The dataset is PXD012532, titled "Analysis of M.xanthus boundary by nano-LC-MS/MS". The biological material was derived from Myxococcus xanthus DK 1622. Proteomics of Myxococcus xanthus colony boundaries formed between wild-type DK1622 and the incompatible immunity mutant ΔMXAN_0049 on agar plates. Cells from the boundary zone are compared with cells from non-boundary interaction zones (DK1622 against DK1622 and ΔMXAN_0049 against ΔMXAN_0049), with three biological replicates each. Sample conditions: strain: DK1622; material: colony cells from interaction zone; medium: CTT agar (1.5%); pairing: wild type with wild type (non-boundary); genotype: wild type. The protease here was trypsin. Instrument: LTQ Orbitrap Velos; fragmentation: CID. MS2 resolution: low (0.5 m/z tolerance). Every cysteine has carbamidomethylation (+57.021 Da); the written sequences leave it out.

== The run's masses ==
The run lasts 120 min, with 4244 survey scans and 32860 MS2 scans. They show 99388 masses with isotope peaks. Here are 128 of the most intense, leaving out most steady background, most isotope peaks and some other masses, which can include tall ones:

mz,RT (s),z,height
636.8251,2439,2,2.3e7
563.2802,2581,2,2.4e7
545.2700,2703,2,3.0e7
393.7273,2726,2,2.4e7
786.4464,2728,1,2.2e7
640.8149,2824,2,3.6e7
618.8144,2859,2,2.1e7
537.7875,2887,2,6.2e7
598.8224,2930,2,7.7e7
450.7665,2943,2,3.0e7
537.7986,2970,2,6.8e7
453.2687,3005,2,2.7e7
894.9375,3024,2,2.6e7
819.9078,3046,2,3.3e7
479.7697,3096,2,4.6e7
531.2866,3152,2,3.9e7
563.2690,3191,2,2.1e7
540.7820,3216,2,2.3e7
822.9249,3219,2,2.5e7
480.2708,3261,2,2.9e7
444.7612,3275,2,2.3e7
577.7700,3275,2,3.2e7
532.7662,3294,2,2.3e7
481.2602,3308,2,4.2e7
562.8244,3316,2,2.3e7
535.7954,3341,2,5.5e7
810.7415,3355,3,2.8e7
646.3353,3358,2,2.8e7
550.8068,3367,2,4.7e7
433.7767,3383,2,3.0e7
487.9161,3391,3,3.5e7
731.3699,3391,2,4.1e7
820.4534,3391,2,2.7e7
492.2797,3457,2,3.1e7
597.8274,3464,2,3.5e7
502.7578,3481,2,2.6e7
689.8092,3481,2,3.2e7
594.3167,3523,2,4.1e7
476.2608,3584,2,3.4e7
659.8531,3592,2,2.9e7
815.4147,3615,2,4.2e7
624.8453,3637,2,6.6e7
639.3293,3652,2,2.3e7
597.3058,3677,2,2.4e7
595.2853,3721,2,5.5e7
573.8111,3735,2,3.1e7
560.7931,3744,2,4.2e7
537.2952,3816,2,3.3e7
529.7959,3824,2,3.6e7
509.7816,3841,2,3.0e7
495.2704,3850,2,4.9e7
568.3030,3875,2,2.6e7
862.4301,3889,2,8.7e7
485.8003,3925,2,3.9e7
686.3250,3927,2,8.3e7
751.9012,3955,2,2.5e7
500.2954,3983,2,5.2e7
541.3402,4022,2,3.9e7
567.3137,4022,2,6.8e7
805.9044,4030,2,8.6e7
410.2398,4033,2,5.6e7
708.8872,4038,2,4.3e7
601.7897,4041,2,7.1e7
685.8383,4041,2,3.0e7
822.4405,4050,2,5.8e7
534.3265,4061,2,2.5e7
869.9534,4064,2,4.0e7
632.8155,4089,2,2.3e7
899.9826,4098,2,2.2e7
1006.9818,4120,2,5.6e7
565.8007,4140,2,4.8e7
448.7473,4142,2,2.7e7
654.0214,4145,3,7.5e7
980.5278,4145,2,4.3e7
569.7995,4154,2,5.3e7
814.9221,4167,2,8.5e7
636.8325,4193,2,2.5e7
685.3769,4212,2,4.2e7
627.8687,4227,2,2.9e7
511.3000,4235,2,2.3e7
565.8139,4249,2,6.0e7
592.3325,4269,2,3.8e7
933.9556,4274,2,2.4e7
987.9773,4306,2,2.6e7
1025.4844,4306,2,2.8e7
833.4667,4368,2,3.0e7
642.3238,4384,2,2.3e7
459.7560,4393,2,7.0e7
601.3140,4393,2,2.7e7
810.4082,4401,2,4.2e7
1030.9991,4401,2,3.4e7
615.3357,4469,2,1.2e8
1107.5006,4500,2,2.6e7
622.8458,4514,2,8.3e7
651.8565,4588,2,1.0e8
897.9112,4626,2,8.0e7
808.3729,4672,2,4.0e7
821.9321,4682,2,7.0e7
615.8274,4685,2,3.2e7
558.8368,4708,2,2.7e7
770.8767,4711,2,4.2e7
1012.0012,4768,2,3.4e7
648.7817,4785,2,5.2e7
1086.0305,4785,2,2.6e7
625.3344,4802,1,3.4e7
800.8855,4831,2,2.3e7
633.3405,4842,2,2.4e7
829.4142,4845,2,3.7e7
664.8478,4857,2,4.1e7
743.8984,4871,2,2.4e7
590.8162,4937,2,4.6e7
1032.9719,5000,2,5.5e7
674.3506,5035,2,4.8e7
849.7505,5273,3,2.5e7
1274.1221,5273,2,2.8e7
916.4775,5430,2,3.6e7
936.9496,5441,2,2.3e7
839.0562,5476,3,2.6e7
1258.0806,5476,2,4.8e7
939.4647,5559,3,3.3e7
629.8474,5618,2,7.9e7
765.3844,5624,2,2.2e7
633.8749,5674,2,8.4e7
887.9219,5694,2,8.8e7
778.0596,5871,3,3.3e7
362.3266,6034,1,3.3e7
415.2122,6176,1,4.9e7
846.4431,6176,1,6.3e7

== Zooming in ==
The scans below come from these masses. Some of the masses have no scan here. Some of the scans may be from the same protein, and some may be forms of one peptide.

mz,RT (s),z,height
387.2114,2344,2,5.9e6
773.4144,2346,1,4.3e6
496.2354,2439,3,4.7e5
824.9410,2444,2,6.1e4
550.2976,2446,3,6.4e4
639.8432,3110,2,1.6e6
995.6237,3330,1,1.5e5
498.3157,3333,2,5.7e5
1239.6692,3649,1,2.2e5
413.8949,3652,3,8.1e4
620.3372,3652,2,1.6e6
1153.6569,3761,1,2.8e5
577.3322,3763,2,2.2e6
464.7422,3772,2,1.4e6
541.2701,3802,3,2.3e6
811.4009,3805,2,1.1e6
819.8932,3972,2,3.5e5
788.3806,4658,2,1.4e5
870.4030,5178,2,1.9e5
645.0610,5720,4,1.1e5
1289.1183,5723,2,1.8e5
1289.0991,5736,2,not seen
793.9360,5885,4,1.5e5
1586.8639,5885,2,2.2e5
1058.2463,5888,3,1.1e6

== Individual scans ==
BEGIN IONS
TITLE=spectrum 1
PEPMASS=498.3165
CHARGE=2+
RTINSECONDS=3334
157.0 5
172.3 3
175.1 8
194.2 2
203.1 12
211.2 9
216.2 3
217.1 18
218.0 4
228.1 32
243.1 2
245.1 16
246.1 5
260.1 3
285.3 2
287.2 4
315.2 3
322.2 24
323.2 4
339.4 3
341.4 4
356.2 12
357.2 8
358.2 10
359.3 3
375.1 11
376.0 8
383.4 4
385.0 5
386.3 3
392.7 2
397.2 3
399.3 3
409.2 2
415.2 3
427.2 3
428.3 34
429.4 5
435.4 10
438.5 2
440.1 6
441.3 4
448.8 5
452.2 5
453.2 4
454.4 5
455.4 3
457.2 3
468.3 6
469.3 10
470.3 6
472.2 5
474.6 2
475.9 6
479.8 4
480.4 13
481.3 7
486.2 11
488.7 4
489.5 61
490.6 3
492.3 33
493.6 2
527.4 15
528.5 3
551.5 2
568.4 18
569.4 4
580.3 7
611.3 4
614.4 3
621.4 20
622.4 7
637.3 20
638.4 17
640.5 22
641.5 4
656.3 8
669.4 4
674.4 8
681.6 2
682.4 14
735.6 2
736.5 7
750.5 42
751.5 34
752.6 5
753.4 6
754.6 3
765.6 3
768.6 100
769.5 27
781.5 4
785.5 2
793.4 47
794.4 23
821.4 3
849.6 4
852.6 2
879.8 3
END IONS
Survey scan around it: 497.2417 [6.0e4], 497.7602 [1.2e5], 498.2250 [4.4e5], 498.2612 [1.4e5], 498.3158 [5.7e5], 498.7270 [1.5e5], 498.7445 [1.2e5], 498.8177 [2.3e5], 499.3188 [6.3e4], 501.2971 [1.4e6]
Fragment matches: 428.3 is y4; 527.4 is y5 +V; 640.5 is y6 +L; 768.6 is y7 +Q; 228.1 is b2 +VQ; 356.2 is b3 +Q; 469.3 is b4 +L; 568.4 is b5 +V; 849.6 is b8 +PLA; 211.2 is b2-NH3; 452.2 is b4-NH3; 489.5 is precursor-H2O^2; 429.4 is y4 13C; 528.5 is y5 13C; 569.4 is b5 13C; 641.5 is y6 13C; 769.5 is y7 13C
Proposed sequence: VQQLVPLAK (confident)
Protein: Oxidoreductase, aldo/keto reductase family (MXAN_6482, Q1CYB9)

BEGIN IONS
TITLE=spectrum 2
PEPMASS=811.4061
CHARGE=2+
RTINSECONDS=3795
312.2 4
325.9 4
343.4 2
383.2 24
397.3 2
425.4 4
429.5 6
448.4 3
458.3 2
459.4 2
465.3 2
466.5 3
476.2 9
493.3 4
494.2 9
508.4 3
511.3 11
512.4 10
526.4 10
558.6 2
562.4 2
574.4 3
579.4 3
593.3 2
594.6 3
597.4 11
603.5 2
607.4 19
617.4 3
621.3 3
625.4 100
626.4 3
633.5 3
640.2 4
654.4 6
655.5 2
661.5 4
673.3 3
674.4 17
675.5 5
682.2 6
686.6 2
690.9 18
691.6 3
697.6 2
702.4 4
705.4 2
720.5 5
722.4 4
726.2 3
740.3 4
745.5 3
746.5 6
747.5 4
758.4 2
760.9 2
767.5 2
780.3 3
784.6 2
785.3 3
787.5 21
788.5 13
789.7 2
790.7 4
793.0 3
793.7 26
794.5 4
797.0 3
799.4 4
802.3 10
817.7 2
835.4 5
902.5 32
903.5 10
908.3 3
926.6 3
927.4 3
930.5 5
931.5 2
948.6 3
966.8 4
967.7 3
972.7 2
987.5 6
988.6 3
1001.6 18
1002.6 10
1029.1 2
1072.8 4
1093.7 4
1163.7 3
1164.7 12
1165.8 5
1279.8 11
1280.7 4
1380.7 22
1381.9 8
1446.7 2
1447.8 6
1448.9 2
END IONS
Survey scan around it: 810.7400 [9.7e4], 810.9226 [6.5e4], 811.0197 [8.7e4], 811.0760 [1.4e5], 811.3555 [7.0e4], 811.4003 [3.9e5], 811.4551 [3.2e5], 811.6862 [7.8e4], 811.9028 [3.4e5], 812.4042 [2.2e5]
Fragment matches: 312.2 is y2 +HR; 383.2 is y3 +A; 511.3 is y4 +Q; 674.4 is y5 +Y; 787.5 is y6 +L; 902.5 is y7 +D; 1001.6 is y8 +V; 1164.7 is y9 +Y; 1279.8 is y10 +D; 1380.7 is y11 +T; 690.9 is y11^2; 343.4 is b3 +LQT; 458.3 is b4 +D; 621.3 is b5 +Y; 720.5 is b6 +V; 835.4 is b7 +D; 948.6 is b8 +L; 1447.8 is b12; 494.2 is y4-NH3; 702.4 is b6-H2O; 930.5 is b8-H2O; 1093.7 is b9-H2O; 593.3 is a5; 802.3 is precursor-H2O^2; 675.5 is y5 13C; 788.5 is y6 13C; 903.5 is y7 13C; 1002.6 is y8 13C; 1165.8 is y9 13C; 1280.7 is y10 13C; 1448.9 is b12 13C
Proposed sequence: LQTDYVDLYQAHR (confident)
Protein: Oxidoreductase, aldo/keto reductase family (MXAN_6482, Q1CYB9)

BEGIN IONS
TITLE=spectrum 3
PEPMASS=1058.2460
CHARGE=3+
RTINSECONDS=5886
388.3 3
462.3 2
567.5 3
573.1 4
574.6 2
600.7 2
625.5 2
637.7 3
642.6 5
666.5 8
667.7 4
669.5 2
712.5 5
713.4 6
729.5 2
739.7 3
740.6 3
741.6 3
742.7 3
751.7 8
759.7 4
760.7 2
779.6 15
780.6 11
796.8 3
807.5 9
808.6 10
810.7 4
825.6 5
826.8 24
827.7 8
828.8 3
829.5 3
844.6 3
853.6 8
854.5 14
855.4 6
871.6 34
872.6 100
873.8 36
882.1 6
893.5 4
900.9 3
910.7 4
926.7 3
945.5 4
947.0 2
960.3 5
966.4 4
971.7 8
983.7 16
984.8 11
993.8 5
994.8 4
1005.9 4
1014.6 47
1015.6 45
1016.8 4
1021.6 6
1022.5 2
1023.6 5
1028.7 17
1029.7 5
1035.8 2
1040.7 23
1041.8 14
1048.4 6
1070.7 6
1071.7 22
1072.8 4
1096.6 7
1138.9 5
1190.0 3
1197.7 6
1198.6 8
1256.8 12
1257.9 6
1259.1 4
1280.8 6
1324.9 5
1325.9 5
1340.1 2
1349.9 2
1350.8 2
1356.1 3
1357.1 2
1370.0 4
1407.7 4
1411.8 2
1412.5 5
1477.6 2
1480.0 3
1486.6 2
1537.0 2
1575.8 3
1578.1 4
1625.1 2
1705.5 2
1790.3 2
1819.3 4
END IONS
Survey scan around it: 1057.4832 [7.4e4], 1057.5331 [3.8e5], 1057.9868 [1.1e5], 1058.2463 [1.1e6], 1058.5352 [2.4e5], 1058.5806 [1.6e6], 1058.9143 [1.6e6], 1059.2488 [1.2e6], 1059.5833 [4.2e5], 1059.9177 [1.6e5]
Fragment matches: 983.7 is y10; 1070.7 is y11 +S; 1256.8 is y12 +W; 1197.7 is y24^2; 567.5 is b5; 666.5 is b6 +V; 779.6 is b7 +I; 1349.9 is b13; 667.7 is b6 13C; 984.8 is y10 13C; 1257.9 is y12 13C
Proposed sequence: VIEPQVIPASDEAGLGQIVWSPIAQGVLTGK (probable)
Protein: Oxidoreductase, aldo/keto reductase family (MXAN_6482, Q1CYB9)

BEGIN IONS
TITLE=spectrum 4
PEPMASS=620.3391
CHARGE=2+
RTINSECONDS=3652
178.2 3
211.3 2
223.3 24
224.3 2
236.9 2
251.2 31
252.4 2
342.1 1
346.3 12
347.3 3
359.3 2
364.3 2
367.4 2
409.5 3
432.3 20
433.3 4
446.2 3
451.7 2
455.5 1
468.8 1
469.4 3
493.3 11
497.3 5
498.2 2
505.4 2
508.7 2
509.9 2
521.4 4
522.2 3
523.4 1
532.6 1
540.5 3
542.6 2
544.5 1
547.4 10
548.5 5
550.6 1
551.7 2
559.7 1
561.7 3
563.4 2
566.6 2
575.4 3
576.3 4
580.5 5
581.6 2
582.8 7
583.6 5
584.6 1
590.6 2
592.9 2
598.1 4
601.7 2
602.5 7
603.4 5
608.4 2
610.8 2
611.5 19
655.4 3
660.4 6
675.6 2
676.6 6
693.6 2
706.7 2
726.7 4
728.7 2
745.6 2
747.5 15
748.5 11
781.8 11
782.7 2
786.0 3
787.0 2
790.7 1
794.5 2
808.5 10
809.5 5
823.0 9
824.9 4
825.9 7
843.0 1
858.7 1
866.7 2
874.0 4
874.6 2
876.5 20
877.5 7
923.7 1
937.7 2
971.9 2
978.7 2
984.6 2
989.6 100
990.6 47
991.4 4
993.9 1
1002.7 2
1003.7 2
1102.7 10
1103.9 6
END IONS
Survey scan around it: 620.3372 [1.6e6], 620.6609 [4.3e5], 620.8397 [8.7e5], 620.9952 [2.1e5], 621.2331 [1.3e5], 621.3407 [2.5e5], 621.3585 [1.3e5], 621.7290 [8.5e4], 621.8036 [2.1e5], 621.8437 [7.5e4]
Fragment matches: 432.3 is y4; 547.4 is y5 +D; 660.4 is y6 +I; 747.5 is y7 +S; 876.5 is y8 +E; 989.6 is y9 +L; 1102.7 is y10 +I; 251.2 is b2 +HI; 364.3 is b3 +L; 493.3 is b4 +E; 580.5 is b5 +S; 693.6 is b6 +I; 808.5 is b7 +D; 346.3 is b3-H2O; 223.3 is a2; 611.5 is precursor-H2O^2; 433.3 is y4 13C; 581.6 is b5 13C; 809.5 is b7 13C; 877.5 is y8 13C; 990.6 is y9 13C; 1103.9 is y10 13C
Proposed sequence: HILESIDGSLR (confident)
Protein: Oxidoreductase, aldo/keto reductase family (MXAN_6482, Q1CYB9)

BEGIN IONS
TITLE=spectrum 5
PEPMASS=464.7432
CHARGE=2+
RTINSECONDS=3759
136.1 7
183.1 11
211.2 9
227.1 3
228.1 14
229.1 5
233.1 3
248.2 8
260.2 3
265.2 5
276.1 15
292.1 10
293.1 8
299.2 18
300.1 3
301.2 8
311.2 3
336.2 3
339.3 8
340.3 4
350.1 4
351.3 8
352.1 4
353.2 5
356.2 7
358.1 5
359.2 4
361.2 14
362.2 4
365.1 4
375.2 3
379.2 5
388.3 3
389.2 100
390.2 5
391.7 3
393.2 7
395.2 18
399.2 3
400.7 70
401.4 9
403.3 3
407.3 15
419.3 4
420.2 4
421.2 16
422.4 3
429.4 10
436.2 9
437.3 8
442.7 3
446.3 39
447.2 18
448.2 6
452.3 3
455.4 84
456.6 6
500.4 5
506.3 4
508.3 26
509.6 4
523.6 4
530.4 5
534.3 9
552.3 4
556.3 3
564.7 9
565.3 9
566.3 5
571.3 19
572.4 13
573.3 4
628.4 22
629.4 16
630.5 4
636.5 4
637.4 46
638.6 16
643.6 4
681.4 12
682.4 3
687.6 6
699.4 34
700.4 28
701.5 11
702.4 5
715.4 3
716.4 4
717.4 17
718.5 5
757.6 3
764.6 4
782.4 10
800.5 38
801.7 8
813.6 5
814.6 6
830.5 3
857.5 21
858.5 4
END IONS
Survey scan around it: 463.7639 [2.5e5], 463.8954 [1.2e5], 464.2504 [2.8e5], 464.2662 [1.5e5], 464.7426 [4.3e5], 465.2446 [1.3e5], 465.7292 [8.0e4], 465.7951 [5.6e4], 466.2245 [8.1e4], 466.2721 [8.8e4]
Fragment matches: 248.2 is y2 +TK; 395.2 is y3 +F; 508.3 is y4 +L; 637.4 is y5 +E; 800.5 is y6 +Y; 400.7 is y6^2; 857.5 is y7 +G; 429.4 is y7^2; 292.1 is b3 +AGY; 421.2 is b4 +E; 534.3 is b5 +L; 681.4 is b6 +F; 782.4 is b7 +T; 455.4 is precursor-H2O^2; 136.1 is imm(Y); 422.4 is b4 13C; 682.4 is b6 13C; 858.5 is y7 13C
Proposed sequence: AGYELFTK (confident)
Protein: Oxidoreductase, aldo/keto reductase family (MXAN_6482, Q1CYB9)

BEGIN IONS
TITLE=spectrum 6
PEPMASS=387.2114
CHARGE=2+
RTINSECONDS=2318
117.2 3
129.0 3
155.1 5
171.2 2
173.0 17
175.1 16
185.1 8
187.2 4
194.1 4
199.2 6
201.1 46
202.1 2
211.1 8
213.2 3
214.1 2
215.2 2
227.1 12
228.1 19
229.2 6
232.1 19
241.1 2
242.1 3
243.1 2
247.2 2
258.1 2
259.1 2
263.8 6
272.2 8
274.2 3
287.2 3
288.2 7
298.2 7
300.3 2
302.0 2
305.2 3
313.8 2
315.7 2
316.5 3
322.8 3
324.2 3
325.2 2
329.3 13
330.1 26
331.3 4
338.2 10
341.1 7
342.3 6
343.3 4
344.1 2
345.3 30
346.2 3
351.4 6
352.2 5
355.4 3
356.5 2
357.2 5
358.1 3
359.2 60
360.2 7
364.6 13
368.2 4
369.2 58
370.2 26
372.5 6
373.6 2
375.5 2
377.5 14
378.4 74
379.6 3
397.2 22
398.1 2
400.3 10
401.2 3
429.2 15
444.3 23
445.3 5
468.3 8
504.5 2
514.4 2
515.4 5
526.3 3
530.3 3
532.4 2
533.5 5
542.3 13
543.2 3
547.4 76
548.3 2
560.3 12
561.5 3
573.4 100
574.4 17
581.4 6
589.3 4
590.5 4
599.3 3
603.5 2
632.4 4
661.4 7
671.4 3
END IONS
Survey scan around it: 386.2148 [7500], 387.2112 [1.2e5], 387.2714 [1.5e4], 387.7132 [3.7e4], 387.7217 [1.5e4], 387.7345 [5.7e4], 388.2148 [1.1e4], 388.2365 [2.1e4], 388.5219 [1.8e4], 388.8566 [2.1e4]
Fragment matches: 175.1 is y1 +R; 232.1 is y2 +G; 345.3 is y3 +L; 444.3 is y4 +V; 573.4 is y5 +E; 201.1 is b2 +AE; 330.1 is b3 +E; 429.2 is b4 +V; 542.3 is b5 +L; 599.3 is b6 +G; 173.0 is a2; 378.4 is precursor-H2O^2; 445.3 is y4 13C; 543.2 is b5 13C; 574.4 is y5 13C
Proposed sequence: AEEVLGR (confident)
Protein: Oxidoreductase, aldo/keto reductase family (MXAN_6482, Q1CYB9)

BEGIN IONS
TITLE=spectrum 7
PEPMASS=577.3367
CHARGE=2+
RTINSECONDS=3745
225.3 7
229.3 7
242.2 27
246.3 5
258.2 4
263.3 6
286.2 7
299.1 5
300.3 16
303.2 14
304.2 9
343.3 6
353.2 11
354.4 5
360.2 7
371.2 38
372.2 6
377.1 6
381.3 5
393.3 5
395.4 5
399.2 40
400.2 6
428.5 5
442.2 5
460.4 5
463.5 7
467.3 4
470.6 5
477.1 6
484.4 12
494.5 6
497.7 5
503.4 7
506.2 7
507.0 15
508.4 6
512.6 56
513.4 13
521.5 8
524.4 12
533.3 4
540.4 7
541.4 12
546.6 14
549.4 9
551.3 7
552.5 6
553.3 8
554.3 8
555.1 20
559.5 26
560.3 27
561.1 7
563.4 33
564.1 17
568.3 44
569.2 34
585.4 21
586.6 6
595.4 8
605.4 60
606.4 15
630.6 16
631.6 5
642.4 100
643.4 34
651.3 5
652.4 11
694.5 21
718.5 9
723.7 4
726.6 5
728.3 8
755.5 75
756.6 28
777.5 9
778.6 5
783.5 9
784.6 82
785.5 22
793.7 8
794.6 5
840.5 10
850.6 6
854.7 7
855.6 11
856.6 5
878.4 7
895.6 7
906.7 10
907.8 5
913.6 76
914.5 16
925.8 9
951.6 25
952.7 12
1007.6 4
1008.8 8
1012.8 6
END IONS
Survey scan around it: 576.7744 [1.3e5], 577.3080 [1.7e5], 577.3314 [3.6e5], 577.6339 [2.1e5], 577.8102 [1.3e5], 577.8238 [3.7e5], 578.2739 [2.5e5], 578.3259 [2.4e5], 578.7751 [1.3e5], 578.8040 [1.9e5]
Fragment matches: 304.2 is y2 +ER; 585.4 is y5 +PAI; 642.4 is y6 +G; 755.5 is y7 +L; 925.8 is y9 +AV; 229.3 is b2 +ID; 300.3 is b3 +A; 399.2 is b4 +V; 850.6 is b9; 286.2 is y2-H2O; 381.3 is b4-H2O; 494.5 is b5-H2O; 551.3 is b6-H2O; 484.4 is a5; 541.4 is a6; 951.6 is a10; 568.3 is precursor-H2O^2; 400.2 is b4 13C; 586.6 is y5 13C; 643.4 is y6 13C; 756.6 is y7 13C
Proposed sequence: IDAVLGPAIER (confident)
Protein: Oxidoreductase, aldo/keto reductase family (MXAN_6482, Q1CYB9)

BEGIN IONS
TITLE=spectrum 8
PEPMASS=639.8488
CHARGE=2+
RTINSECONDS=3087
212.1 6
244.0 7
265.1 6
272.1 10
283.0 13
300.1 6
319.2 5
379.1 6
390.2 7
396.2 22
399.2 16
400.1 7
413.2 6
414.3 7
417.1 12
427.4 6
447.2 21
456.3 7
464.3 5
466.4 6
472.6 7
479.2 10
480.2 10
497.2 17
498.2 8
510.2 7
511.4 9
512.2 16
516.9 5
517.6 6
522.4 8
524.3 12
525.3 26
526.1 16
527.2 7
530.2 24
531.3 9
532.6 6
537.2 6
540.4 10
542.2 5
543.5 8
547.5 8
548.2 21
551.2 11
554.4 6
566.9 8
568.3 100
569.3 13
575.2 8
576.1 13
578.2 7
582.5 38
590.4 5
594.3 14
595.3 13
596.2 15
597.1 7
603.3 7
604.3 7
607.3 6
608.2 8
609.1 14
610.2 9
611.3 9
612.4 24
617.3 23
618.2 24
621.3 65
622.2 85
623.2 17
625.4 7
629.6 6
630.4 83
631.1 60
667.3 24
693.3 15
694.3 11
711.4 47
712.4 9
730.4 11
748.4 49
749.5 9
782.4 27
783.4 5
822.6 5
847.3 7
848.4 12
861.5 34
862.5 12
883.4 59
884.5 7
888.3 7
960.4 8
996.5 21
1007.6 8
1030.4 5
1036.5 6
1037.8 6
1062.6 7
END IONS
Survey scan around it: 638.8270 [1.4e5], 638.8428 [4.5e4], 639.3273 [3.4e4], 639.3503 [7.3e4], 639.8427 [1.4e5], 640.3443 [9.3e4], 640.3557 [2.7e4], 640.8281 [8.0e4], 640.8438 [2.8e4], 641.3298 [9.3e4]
Fragment matches: 272.1 is y2 +RP; 568.3 is y5 +PAQ; 667.3 is y6 +V; 782.4 is y7 +D; 883.4 is y8 +T; 996.5 is y9 +L; 212.1 is b2 +NP; 283.0 is b3 +A; 396.2 is b4 +L; 497.2 is b5 +T; 612.4 is b6 +D; 711.4 is b7 +V; 1007.6 is b10 +PAQ; 551.2 is y5-NH3; 265.1 is b3-H2O; 379.1 is b4-NH3; 479.2 is b5-H2O; 480.2 is b5-NH3; 594.3 is b6-H2O; 693.3 is b7-H2O; 861.5 is b9-H2O; 582.5 is b11^2 or y11^2; 630.4 is precursor-H2O^2; 569.3 is y5 13C; 712.4 is b7 13C; 783.4 is y7 13C; 862.5 is b9-H2O 13C; 884.5 is y8 13C
Proposed sequence: NPALTDVPAQRP (probable)
Protein: Oxidoreductase, aldo/keto reductase family (MXAN_6482, Q1CYB9)

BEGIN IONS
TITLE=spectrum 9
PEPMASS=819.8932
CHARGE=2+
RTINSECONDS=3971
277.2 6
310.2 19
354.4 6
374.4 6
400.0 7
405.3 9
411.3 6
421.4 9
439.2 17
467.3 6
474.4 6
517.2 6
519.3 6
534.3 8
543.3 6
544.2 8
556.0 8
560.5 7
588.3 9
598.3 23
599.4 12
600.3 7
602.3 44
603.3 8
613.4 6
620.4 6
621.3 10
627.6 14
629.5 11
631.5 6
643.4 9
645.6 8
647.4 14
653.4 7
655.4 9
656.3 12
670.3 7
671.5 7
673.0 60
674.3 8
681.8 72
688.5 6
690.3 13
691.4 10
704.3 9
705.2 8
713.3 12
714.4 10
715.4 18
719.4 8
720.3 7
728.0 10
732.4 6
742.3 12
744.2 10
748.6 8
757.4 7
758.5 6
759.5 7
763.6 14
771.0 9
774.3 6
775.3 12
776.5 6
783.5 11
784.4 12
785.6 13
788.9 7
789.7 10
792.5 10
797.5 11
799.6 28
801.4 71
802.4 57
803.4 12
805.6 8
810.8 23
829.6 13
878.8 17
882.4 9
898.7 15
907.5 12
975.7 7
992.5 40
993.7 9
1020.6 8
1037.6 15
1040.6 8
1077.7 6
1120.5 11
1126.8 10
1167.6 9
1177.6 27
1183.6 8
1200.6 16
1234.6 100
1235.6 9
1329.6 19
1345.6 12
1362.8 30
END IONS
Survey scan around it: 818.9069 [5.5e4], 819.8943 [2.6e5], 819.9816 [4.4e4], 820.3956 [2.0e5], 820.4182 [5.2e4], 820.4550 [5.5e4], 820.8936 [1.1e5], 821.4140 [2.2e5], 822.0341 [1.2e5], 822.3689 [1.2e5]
Fragment matches: 310.2 is y2 +YK; 439.2 is y3 +E; 602.3 is y4 +Y; 715.4 is y5 +L; 829.6 is y6 +N; 992.5 is y7 +Y; 1120.5 is y8 +Q; 1177.6 is y9 +G; 1234.6 is y10 +G; 1362.8 is y11 +Q; 681.8 is y11^2; 763.6 is y12^2 +Y; 277.2 is b2 +LY; 405.3 is b3 +Q; 519.3 is b5 +GG; 647.4 is b6 +Q; 1037.6 is b9 +YNL; 1200.6 is b10 +Y; 1329.6 is b11 +E; 1345.6 is y11-NH3; 673.0 is y11-H2O^2; 907.5 is b8-NH3; 1020.6 is b9-NH3; 1183.6 is b10-NH3; 810.8 is precursor-H2O^2; 603.3 is y4 13C; 993.7 is y7 13C; 1235.6 is y10 13C
Proposed sequence: LYQGGQYNLYEYK (confident)
Protein: Dipeptidyl-peptidase (MXAN_3774, Q1D5W7)

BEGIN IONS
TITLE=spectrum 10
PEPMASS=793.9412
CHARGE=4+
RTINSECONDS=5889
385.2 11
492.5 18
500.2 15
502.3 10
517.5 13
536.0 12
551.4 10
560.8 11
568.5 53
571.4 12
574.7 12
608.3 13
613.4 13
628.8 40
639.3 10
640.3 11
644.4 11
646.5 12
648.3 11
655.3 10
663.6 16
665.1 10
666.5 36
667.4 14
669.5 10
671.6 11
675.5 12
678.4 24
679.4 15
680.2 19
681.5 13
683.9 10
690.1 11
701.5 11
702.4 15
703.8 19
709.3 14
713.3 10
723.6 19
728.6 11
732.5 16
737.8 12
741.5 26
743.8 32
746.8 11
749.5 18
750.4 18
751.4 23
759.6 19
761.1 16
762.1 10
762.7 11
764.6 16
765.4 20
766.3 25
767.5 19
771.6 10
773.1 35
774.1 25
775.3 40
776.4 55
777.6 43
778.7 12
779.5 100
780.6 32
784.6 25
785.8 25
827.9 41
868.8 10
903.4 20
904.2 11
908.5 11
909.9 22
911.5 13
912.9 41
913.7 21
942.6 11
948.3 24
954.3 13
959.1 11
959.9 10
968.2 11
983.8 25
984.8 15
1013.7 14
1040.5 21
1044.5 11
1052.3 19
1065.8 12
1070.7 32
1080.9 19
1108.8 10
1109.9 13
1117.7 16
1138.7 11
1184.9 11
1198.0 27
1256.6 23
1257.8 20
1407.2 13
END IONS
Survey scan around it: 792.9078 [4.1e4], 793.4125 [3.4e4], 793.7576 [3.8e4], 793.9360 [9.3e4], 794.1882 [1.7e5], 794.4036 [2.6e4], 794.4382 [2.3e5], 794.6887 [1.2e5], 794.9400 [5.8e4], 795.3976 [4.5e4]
Same neutral mass as scan 3, at another charge and at about the same time. Recurring here: scan 3's b6, b7, y10, y11, y12 and y24^2.
Fragment matches: 517.5 is y5; 702.4 is y7 +QG; 983.8 is y10 +PIA; 1070.7 is y11 +S; 1256.6 is y12 +W; 628.8 is y12^2; 827.9 is y16^2; 912.9 is y18^2 +GL; 948.3 is y19^2 +A; 1198.0 is y24^2; 666.5 is b6; 779.5 is b7 +I; 959.1 is b19^2; 1052.3 is b20^2 +W; 667.4 is b6 13C; 780.6 is b7 13C; 984.8 is y10 13C
Proposed sequence: VIEPQVIPASDEAGLGQIVWSPIAQGVLTGK (probable)
Protein: Oxidoreductase, aldo/keto reductase family (MXAN_6482, Q1CYB9)

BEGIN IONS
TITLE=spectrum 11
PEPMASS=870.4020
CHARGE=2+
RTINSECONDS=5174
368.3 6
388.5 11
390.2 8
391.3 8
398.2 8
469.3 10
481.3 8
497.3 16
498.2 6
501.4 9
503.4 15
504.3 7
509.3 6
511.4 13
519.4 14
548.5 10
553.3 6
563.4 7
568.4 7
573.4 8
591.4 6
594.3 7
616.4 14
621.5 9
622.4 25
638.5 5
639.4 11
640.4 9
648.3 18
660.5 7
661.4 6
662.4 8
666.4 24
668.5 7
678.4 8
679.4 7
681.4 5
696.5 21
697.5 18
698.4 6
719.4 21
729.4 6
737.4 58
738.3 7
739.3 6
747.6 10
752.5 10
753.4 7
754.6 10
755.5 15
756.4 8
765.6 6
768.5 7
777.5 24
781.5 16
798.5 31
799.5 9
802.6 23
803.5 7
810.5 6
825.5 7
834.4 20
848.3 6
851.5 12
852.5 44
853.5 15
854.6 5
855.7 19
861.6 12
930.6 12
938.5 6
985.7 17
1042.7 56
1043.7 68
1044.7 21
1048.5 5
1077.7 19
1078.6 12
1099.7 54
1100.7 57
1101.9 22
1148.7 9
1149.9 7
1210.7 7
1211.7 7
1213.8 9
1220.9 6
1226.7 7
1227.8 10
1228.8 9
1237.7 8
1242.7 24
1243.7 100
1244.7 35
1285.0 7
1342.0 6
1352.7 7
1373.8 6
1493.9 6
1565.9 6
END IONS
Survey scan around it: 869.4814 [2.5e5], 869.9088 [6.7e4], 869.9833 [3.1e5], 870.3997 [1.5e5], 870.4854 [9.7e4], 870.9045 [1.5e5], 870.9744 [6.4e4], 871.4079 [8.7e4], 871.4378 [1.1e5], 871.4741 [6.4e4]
Fragment matches: 503.4 is y4; 616.4 is y5 +L; 802.6 is y6 +W; 930.6 is y7 +Q; 1243.7 is y10 +PSQ[Deamidated]; 622.4 is y10^2; 368.3 is b3 +YGF; 497.3 is b4 +E; 594.3 is b5 +P; 681.4 is b6 +S; 938.5 is b8 +Q[Deamidated]Q; 1237.7 is b10 +WL; 1352.7 is b11 +D; 1565.9 is b13 +NV; 1226.7 is y10-NH3; 469.3 is a4; 861.6 is precursor-H2O^2; 498.2 is b4 13C; 504.3 is y4 13C; 803.5 is y6 13C; 1244.7 is y10 13C
Proposed sequence: YGFEPSQ[Deamidated]QWLDNVR (confident)
Protein: Dipeptidyl-peptidase (MXAN_3774, Q1D5W7)

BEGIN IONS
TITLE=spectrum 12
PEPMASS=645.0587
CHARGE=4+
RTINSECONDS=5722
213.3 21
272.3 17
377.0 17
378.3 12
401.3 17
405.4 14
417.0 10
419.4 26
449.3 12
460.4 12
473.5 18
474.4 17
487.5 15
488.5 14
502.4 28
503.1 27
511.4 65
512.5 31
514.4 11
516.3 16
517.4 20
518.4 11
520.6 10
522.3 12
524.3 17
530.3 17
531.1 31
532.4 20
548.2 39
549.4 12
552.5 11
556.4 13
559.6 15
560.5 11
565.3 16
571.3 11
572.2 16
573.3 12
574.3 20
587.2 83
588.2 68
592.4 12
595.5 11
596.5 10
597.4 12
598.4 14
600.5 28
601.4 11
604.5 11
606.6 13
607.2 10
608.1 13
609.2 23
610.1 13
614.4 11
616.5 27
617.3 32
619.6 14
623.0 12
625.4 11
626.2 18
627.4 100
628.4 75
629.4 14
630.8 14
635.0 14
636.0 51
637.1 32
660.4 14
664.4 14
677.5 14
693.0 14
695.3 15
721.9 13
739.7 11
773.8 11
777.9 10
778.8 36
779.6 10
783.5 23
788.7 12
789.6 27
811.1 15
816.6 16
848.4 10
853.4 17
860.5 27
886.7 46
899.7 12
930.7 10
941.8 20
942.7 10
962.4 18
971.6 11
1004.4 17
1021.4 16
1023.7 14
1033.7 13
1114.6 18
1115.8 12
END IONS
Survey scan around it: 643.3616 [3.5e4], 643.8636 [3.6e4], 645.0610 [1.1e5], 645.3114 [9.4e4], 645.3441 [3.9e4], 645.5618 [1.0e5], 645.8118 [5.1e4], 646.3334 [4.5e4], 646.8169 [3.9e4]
Fragment matches: 272.3 is y2 +PR; 419.4 is y3 +F; 548.2 is y4 +E; 695.3 is y5 +F; 1021.4 is y8 +PDN; 511.4 is y8^2; 626.2 is y11^2 +GGD; 213.3 is b2 +LV; 664.4 is b12^2; 693.0 is b13^2 +G; 778.8 is b15^2 or b7; 1033.7 is b10 or y18^2
Proposed sequence: LVMAPEHAIAFFGGDPDNFEFPR (confident)
Protein: Dipeptidyl-peptidase (MXAN_3774, Q1D5W7)

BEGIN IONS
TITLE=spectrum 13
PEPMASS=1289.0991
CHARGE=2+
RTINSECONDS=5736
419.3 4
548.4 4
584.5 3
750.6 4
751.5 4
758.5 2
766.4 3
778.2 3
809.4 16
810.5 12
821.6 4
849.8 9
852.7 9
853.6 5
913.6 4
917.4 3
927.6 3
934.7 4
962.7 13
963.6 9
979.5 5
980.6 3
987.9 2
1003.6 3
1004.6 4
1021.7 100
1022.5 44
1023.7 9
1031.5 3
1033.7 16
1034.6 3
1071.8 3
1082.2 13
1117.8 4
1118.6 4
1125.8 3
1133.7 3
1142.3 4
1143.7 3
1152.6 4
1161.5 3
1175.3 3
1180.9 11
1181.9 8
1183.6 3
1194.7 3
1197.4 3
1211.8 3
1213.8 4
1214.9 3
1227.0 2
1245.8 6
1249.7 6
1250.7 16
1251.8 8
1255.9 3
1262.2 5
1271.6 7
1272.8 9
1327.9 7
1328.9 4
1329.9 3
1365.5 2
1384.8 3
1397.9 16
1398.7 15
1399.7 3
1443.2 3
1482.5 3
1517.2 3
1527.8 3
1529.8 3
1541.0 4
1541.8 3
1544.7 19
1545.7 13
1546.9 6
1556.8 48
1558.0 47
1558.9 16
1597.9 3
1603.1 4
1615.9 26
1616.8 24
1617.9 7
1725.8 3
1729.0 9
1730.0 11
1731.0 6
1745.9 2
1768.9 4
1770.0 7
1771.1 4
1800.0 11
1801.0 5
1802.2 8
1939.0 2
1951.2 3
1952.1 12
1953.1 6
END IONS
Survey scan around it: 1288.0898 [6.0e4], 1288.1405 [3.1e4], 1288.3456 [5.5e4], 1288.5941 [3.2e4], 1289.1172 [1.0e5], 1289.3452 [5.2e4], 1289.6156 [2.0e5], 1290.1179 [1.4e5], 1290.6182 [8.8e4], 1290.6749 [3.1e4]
Fragment matches: 548.4 is y4; 809.4 is y6 +NF; 1021.7 is y8 +PD; 1250.7 is y11 +GGD; 1397.9 is y12 +F; 1544.7 is y13 +F; 1615.9 is y14 +A; 1729.0 is y15 +I; 1800.0 is y16 +A; 1082.2 is y19^2 +PEH; 1117.8 is y20^2 +A; 849.8 is b8; 962.7 is b9 +I; 1033.7 is b10 +A; 1180.9 is b11 +F; 1327.9 is b12 +F; 1384.8 is b13 +G; 1556.8 is b15 +GD; 1003.6 is y8-H2O; 1004.6 is y8-NH3; 1527.8 is y13-NH3; 1597.9 is y14-H2O; 750.6 is a7; 821.6 is a8; 934.7 is a9; 963.6 is b9 13C; 1022.5 is y8 13C; 1034.6 is b10 13C; 1181.9 is b11 13C; 1251.8 is y11 13C; 1328.9 is b12 13C; 1398.7 is y12 13C; 1545.7 is y13 13C; 1558.0 is b15 13C; 1616.8 is y14 13C; 1730.0 is y15 13C; 1801.0 is y16 13C
Proposed sequence: LVMAPEHAIAFFGGDPDNFEFPR (probable)
Protein: Dipeptidyl-peptidase (MXAN_3774, Q1D5W7)

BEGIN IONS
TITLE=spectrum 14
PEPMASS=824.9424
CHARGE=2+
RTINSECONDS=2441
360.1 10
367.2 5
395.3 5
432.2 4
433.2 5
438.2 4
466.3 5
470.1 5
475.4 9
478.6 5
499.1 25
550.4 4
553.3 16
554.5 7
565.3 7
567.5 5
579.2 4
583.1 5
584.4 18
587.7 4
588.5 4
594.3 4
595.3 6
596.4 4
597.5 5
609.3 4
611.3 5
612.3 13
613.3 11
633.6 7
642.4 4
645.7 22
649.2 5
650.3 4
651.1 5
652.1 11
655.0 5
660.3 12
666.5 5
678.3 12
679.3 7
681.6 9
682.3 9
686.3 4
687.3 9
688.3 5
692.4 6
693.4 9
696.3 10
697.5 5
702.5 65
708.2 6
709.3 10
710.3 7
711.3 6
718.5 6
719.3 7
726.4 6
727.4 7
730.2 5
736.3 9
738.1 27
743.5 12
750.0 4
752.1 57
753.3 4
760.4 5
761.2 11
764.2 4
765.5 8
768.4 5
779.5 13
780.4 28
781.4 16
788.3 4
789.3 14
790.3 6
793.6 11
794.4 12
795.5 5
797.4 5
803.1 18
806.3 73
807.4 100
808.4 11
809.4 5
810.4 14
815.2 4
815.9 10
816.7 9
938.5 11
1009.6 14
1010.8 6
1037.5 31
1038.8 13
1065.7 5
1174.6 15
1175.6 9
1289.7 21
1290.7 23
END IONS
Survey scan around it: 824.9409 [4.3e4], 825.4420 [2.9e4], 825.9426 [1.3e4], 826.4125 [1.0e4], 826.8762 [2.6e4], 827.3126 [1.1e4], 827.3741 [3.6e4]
Fragment matches: 360.1 is y3 +NVK; 612.3 is y5 +HD; 768.4 is y14^2; 584.4 is b6; 810.4 is b8 +PE; 938.5 is b9 +Q; 1037.5 is b10 +V; 1174.6 is b11 +H; 1289.7 is b12 +D; 702.5 is b13^2 +N; 752.1 is b14^2 +V; 594.3 is y5-H2O; 595.3 is y5-NH3; 693.4 is y6-H2O; 1290.7 is y11-H2O; 1009.6 is a10; 815.9 is precursor-H2O^2; 1175.6 is b11 13C
Proposed sequence: IVGASRPEQVHDNVK (confident)
Protein: Oxidoreductase, aldo/keto reductase family (MXAN_6482, Q1CYB9)

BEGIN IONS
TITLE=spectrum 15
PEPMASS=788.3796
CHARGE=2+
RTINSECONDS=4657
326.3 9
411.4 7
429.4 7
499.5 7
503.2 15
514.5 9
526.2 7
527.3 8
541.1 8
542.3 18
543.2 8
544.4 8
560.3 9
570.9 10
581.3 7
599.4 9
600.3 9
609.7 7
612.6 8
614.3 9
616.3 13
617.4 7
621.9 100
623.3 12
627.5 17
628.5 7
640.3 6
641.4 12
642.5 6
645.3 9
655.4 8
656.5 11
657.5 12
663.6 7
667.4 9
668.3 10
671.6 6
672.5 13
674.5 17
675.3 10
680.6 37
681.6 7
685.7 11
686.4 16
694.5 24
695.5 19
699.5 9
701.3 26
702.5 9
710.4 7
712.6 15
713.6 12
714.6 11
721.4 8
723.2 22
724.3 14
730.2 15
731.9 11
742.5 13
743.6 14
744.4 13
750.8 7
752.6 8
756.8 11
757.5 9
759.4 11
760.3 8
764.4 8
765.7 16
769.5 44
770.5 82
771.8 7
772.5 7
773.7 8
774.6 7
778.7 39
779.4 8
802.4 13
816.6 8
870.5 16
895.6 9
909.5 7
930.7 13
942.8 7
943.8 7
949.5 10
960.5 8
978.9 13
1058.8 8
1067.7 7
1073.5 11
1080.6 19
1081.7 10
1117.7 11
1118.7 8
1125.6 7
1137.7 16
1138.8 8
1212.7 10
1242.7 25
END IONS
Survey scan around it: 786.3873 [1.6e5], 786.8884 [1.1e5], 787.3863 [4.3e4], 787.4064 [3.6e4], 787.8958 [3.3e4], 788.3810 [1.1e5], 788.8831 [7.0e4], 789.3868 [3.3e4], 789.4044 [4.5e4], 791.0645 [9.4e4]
Compared with scan 11, this peptide measures about 164.04 Da lighter. The peaks in common include that scan's y4, y5 and y6. Shifted by that mass: that scan's b10 to 1073.5 (b9 here).
Fragment matches: 503.2 is y4; 616.3 is y5 +L; 802.4 is y6 +W; 1242.7 is y10; 621.9 is y10^2; 686.4 is y11^2 +E; 960.5 is b8; 1073.5 is b9 +L; 617.4 is y5 13C
Proposed sequence: GFEPSQQWLDNVR (confident)
Protein: Dipeptidyl-peptidase (MXAN_3774, Q1D5W7)

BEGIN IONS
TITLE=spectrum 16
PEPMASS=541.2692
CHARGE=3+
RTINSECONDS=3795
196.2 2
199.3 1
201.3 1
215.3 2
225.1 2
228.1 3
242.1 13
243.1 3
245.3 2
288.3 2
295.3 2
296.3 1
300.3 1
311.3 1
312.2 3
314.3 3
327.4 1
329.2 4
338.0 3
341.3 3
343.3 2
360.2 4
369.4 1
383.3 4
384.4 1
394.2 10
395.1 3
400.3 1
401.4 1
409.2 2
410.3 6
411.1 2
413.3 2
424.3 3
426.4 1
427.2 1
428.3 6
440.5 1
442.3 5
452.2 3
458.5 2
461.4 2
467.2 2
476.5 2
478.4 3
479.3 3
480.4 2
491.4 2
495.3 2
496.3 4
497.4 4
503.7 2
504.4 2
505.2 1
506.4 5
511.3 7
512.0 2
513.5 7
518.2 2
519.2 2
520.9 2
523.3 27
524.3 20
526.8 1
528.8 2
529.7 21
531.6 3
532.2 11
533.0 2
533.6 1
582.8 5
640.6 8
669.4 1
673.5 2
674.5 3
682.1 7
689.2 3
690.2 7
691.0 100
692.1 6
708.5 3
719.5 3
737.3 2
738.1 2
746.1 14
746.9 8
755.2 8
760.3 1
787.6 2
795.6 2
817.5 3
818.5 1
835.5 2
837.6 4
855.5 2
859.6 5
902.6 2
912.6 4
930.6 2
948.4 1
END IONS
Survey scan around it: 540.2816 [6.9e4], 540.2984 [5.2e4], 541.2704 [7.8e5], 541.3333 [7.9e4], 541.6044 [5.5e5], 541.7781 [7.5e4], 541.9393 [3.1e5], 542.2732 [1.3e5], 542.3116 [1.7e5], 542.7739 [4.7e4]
The same neutral mass as scan 2, in a different charge state and at about the same time. The peaks in common include that scan's b3, b7, y2, y3, y4, y5 and y11^2.
Fragment matches: 312.2 is y2 +HR; 383.3 is y3 +A; 511.3 is y4 +Q; 674.5 is y5 +Y; 394.2 is y6^2 +L; 582.8 is y9^2 +YVD; 691.0 is y11^2 +TD; 242.1 is b2 +LQ; 343.3 is b3 +T; 835.5 is b7; 746.1 is y12-H2O^2; 384.4 is y3 13C
Proposed sequence: LQTDYVDLYQAHR (confident)
Protein: Oxidoreductase, aldo/keto reductase family (MXAN_6482, Q1CYB9)

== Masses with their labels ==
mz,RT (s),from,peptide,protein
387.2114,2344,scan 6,AEEVLGR,"Oxidoreductase, aldo/keto reductase family (Q1CYB9)"
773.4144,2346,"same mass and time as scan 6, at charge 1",AEEVLGR,"Oxidoreductase, aldo/keto reductase family (Q1CYB9)"
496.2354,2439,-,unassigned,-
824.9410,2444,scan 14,IVGASRPEQVHDNVK,"Oxidoreductase, aldo/keto reductase family (Q1CYB9)"
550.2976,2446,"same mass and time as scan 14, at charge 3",IVGASRPEQVHDNVK,"Oxidoreductase, aldo/keto reductase family (Q1CYB9)"
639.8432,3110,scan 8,NPALTDVPAQRP,"Oxidoreductase, aldo/keto reductase family (Q1CYB9)"
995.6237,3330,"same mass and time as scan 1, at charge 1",VQQLVPLAK,"Oxidoreductase, aldo/keto reductase family (Q1CYB9)"
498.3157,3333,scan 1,VQQLVPLAK,"Oxidoreductase, aldo/keto reductase family (Q1CYB9)"
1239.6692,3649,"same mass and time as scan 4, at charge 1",HILESIDGSLR,"Oxidoreductase, aldo/keto reductase family (Q1CYB9)"
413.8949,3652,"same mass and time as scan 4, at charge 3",HILESIDGSLR,"Oxidoreductase, aldo/keto reductase family (Q1CYB9)"
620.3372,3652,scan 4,HILESIDGSLR,"Oxidoreductase, aldo/keto reductase family (Q1CYB9)"
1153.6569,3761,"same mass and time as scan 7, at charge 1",IDAVLGPAIER,"Oxidoreductase, aldo/keto reductase family (Q1CYB9)"
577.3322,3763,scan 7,IDAVLGPAIER,"Oxidoreductase, aldo/keto reductase family (Q1CYB9)"
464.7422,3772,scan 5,AGYELFTK,"Oxidoreductase, aldo/keto reductase family (Q1CYB9)"
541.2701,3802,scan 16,LQTDYVDLYQAHR,"Oxidoreductase, aldo/keto reductase family (Q1CYB9)"
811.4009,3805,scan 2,LQTDYVDLYQAHR,"Oxidoreductase, aldo/keto reductase family (Q1CYB9)"
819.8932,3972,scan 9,LYQGGQYNLYEYK,Dipeptidyl-peptidase (Q1D5W7)
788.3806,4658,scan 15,GFEPSQQWLDNVR,Dipeptidyl-peptidase (Q1D5W7)
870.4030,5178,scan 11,YGFEPSQ[Deamidated]QWLDNVR,Dipeptidyl-peptidase (Q1D5W7)
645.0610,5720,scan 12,LVMAPEHAIAFFGGDPDNFEFPR,Dipeptidyl-peptidase (Q1D5W7)
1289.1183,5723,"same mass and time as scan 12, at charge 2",LVMAPEHAIAFFGGDPDNFEFPR,Dipeptidyl-peptidase (Q1D5W7)
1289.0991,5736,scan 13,LVMAPEHAIAFFGGDPDNFEFPR,Dipeptidyl-peptidase (Q1D5W7)
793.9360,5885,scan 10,VIEPQVIPASDEAGLGQIVWSPIAQGVLTGK,"Oxidoreductase, aldo/keto reductase family (Q1CYB9)"
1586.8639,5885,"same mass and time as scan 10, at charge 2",VIEPQVIPASDEAGLGQIVWSPIAQGVLTGK,"Oxidoreductase, aldo/keto reductase family (Q1CYB9)"
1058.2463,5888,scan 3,VIEPQVIPASDEAGLGQIVWSPIAQGVLTGK,"Oxidoreductase, aldo/keto reductase family (Q1CYB9)"

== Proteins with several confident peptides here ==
- Scans 1, 2, 3, 4, 5, 6, 7, 8, 10, 14 and 16: 9 peptides of Oxidoreductase, aldo/keto reductase family (MXAN_6482, Q1CYB9). These scans cover residues 59-65, 73-80, 98-108, 110-122, 185-215, 250-258, 282-296 and 310-332 of its 332 residues.
- Scans 9, 11, 12, 13 and 15: 4 peptides of Dipeptidyl-peptidase (MXAN_3774, Q1D5W7). These scans cover residues 54-67, 184-196 and 203-225 of its 714 residues.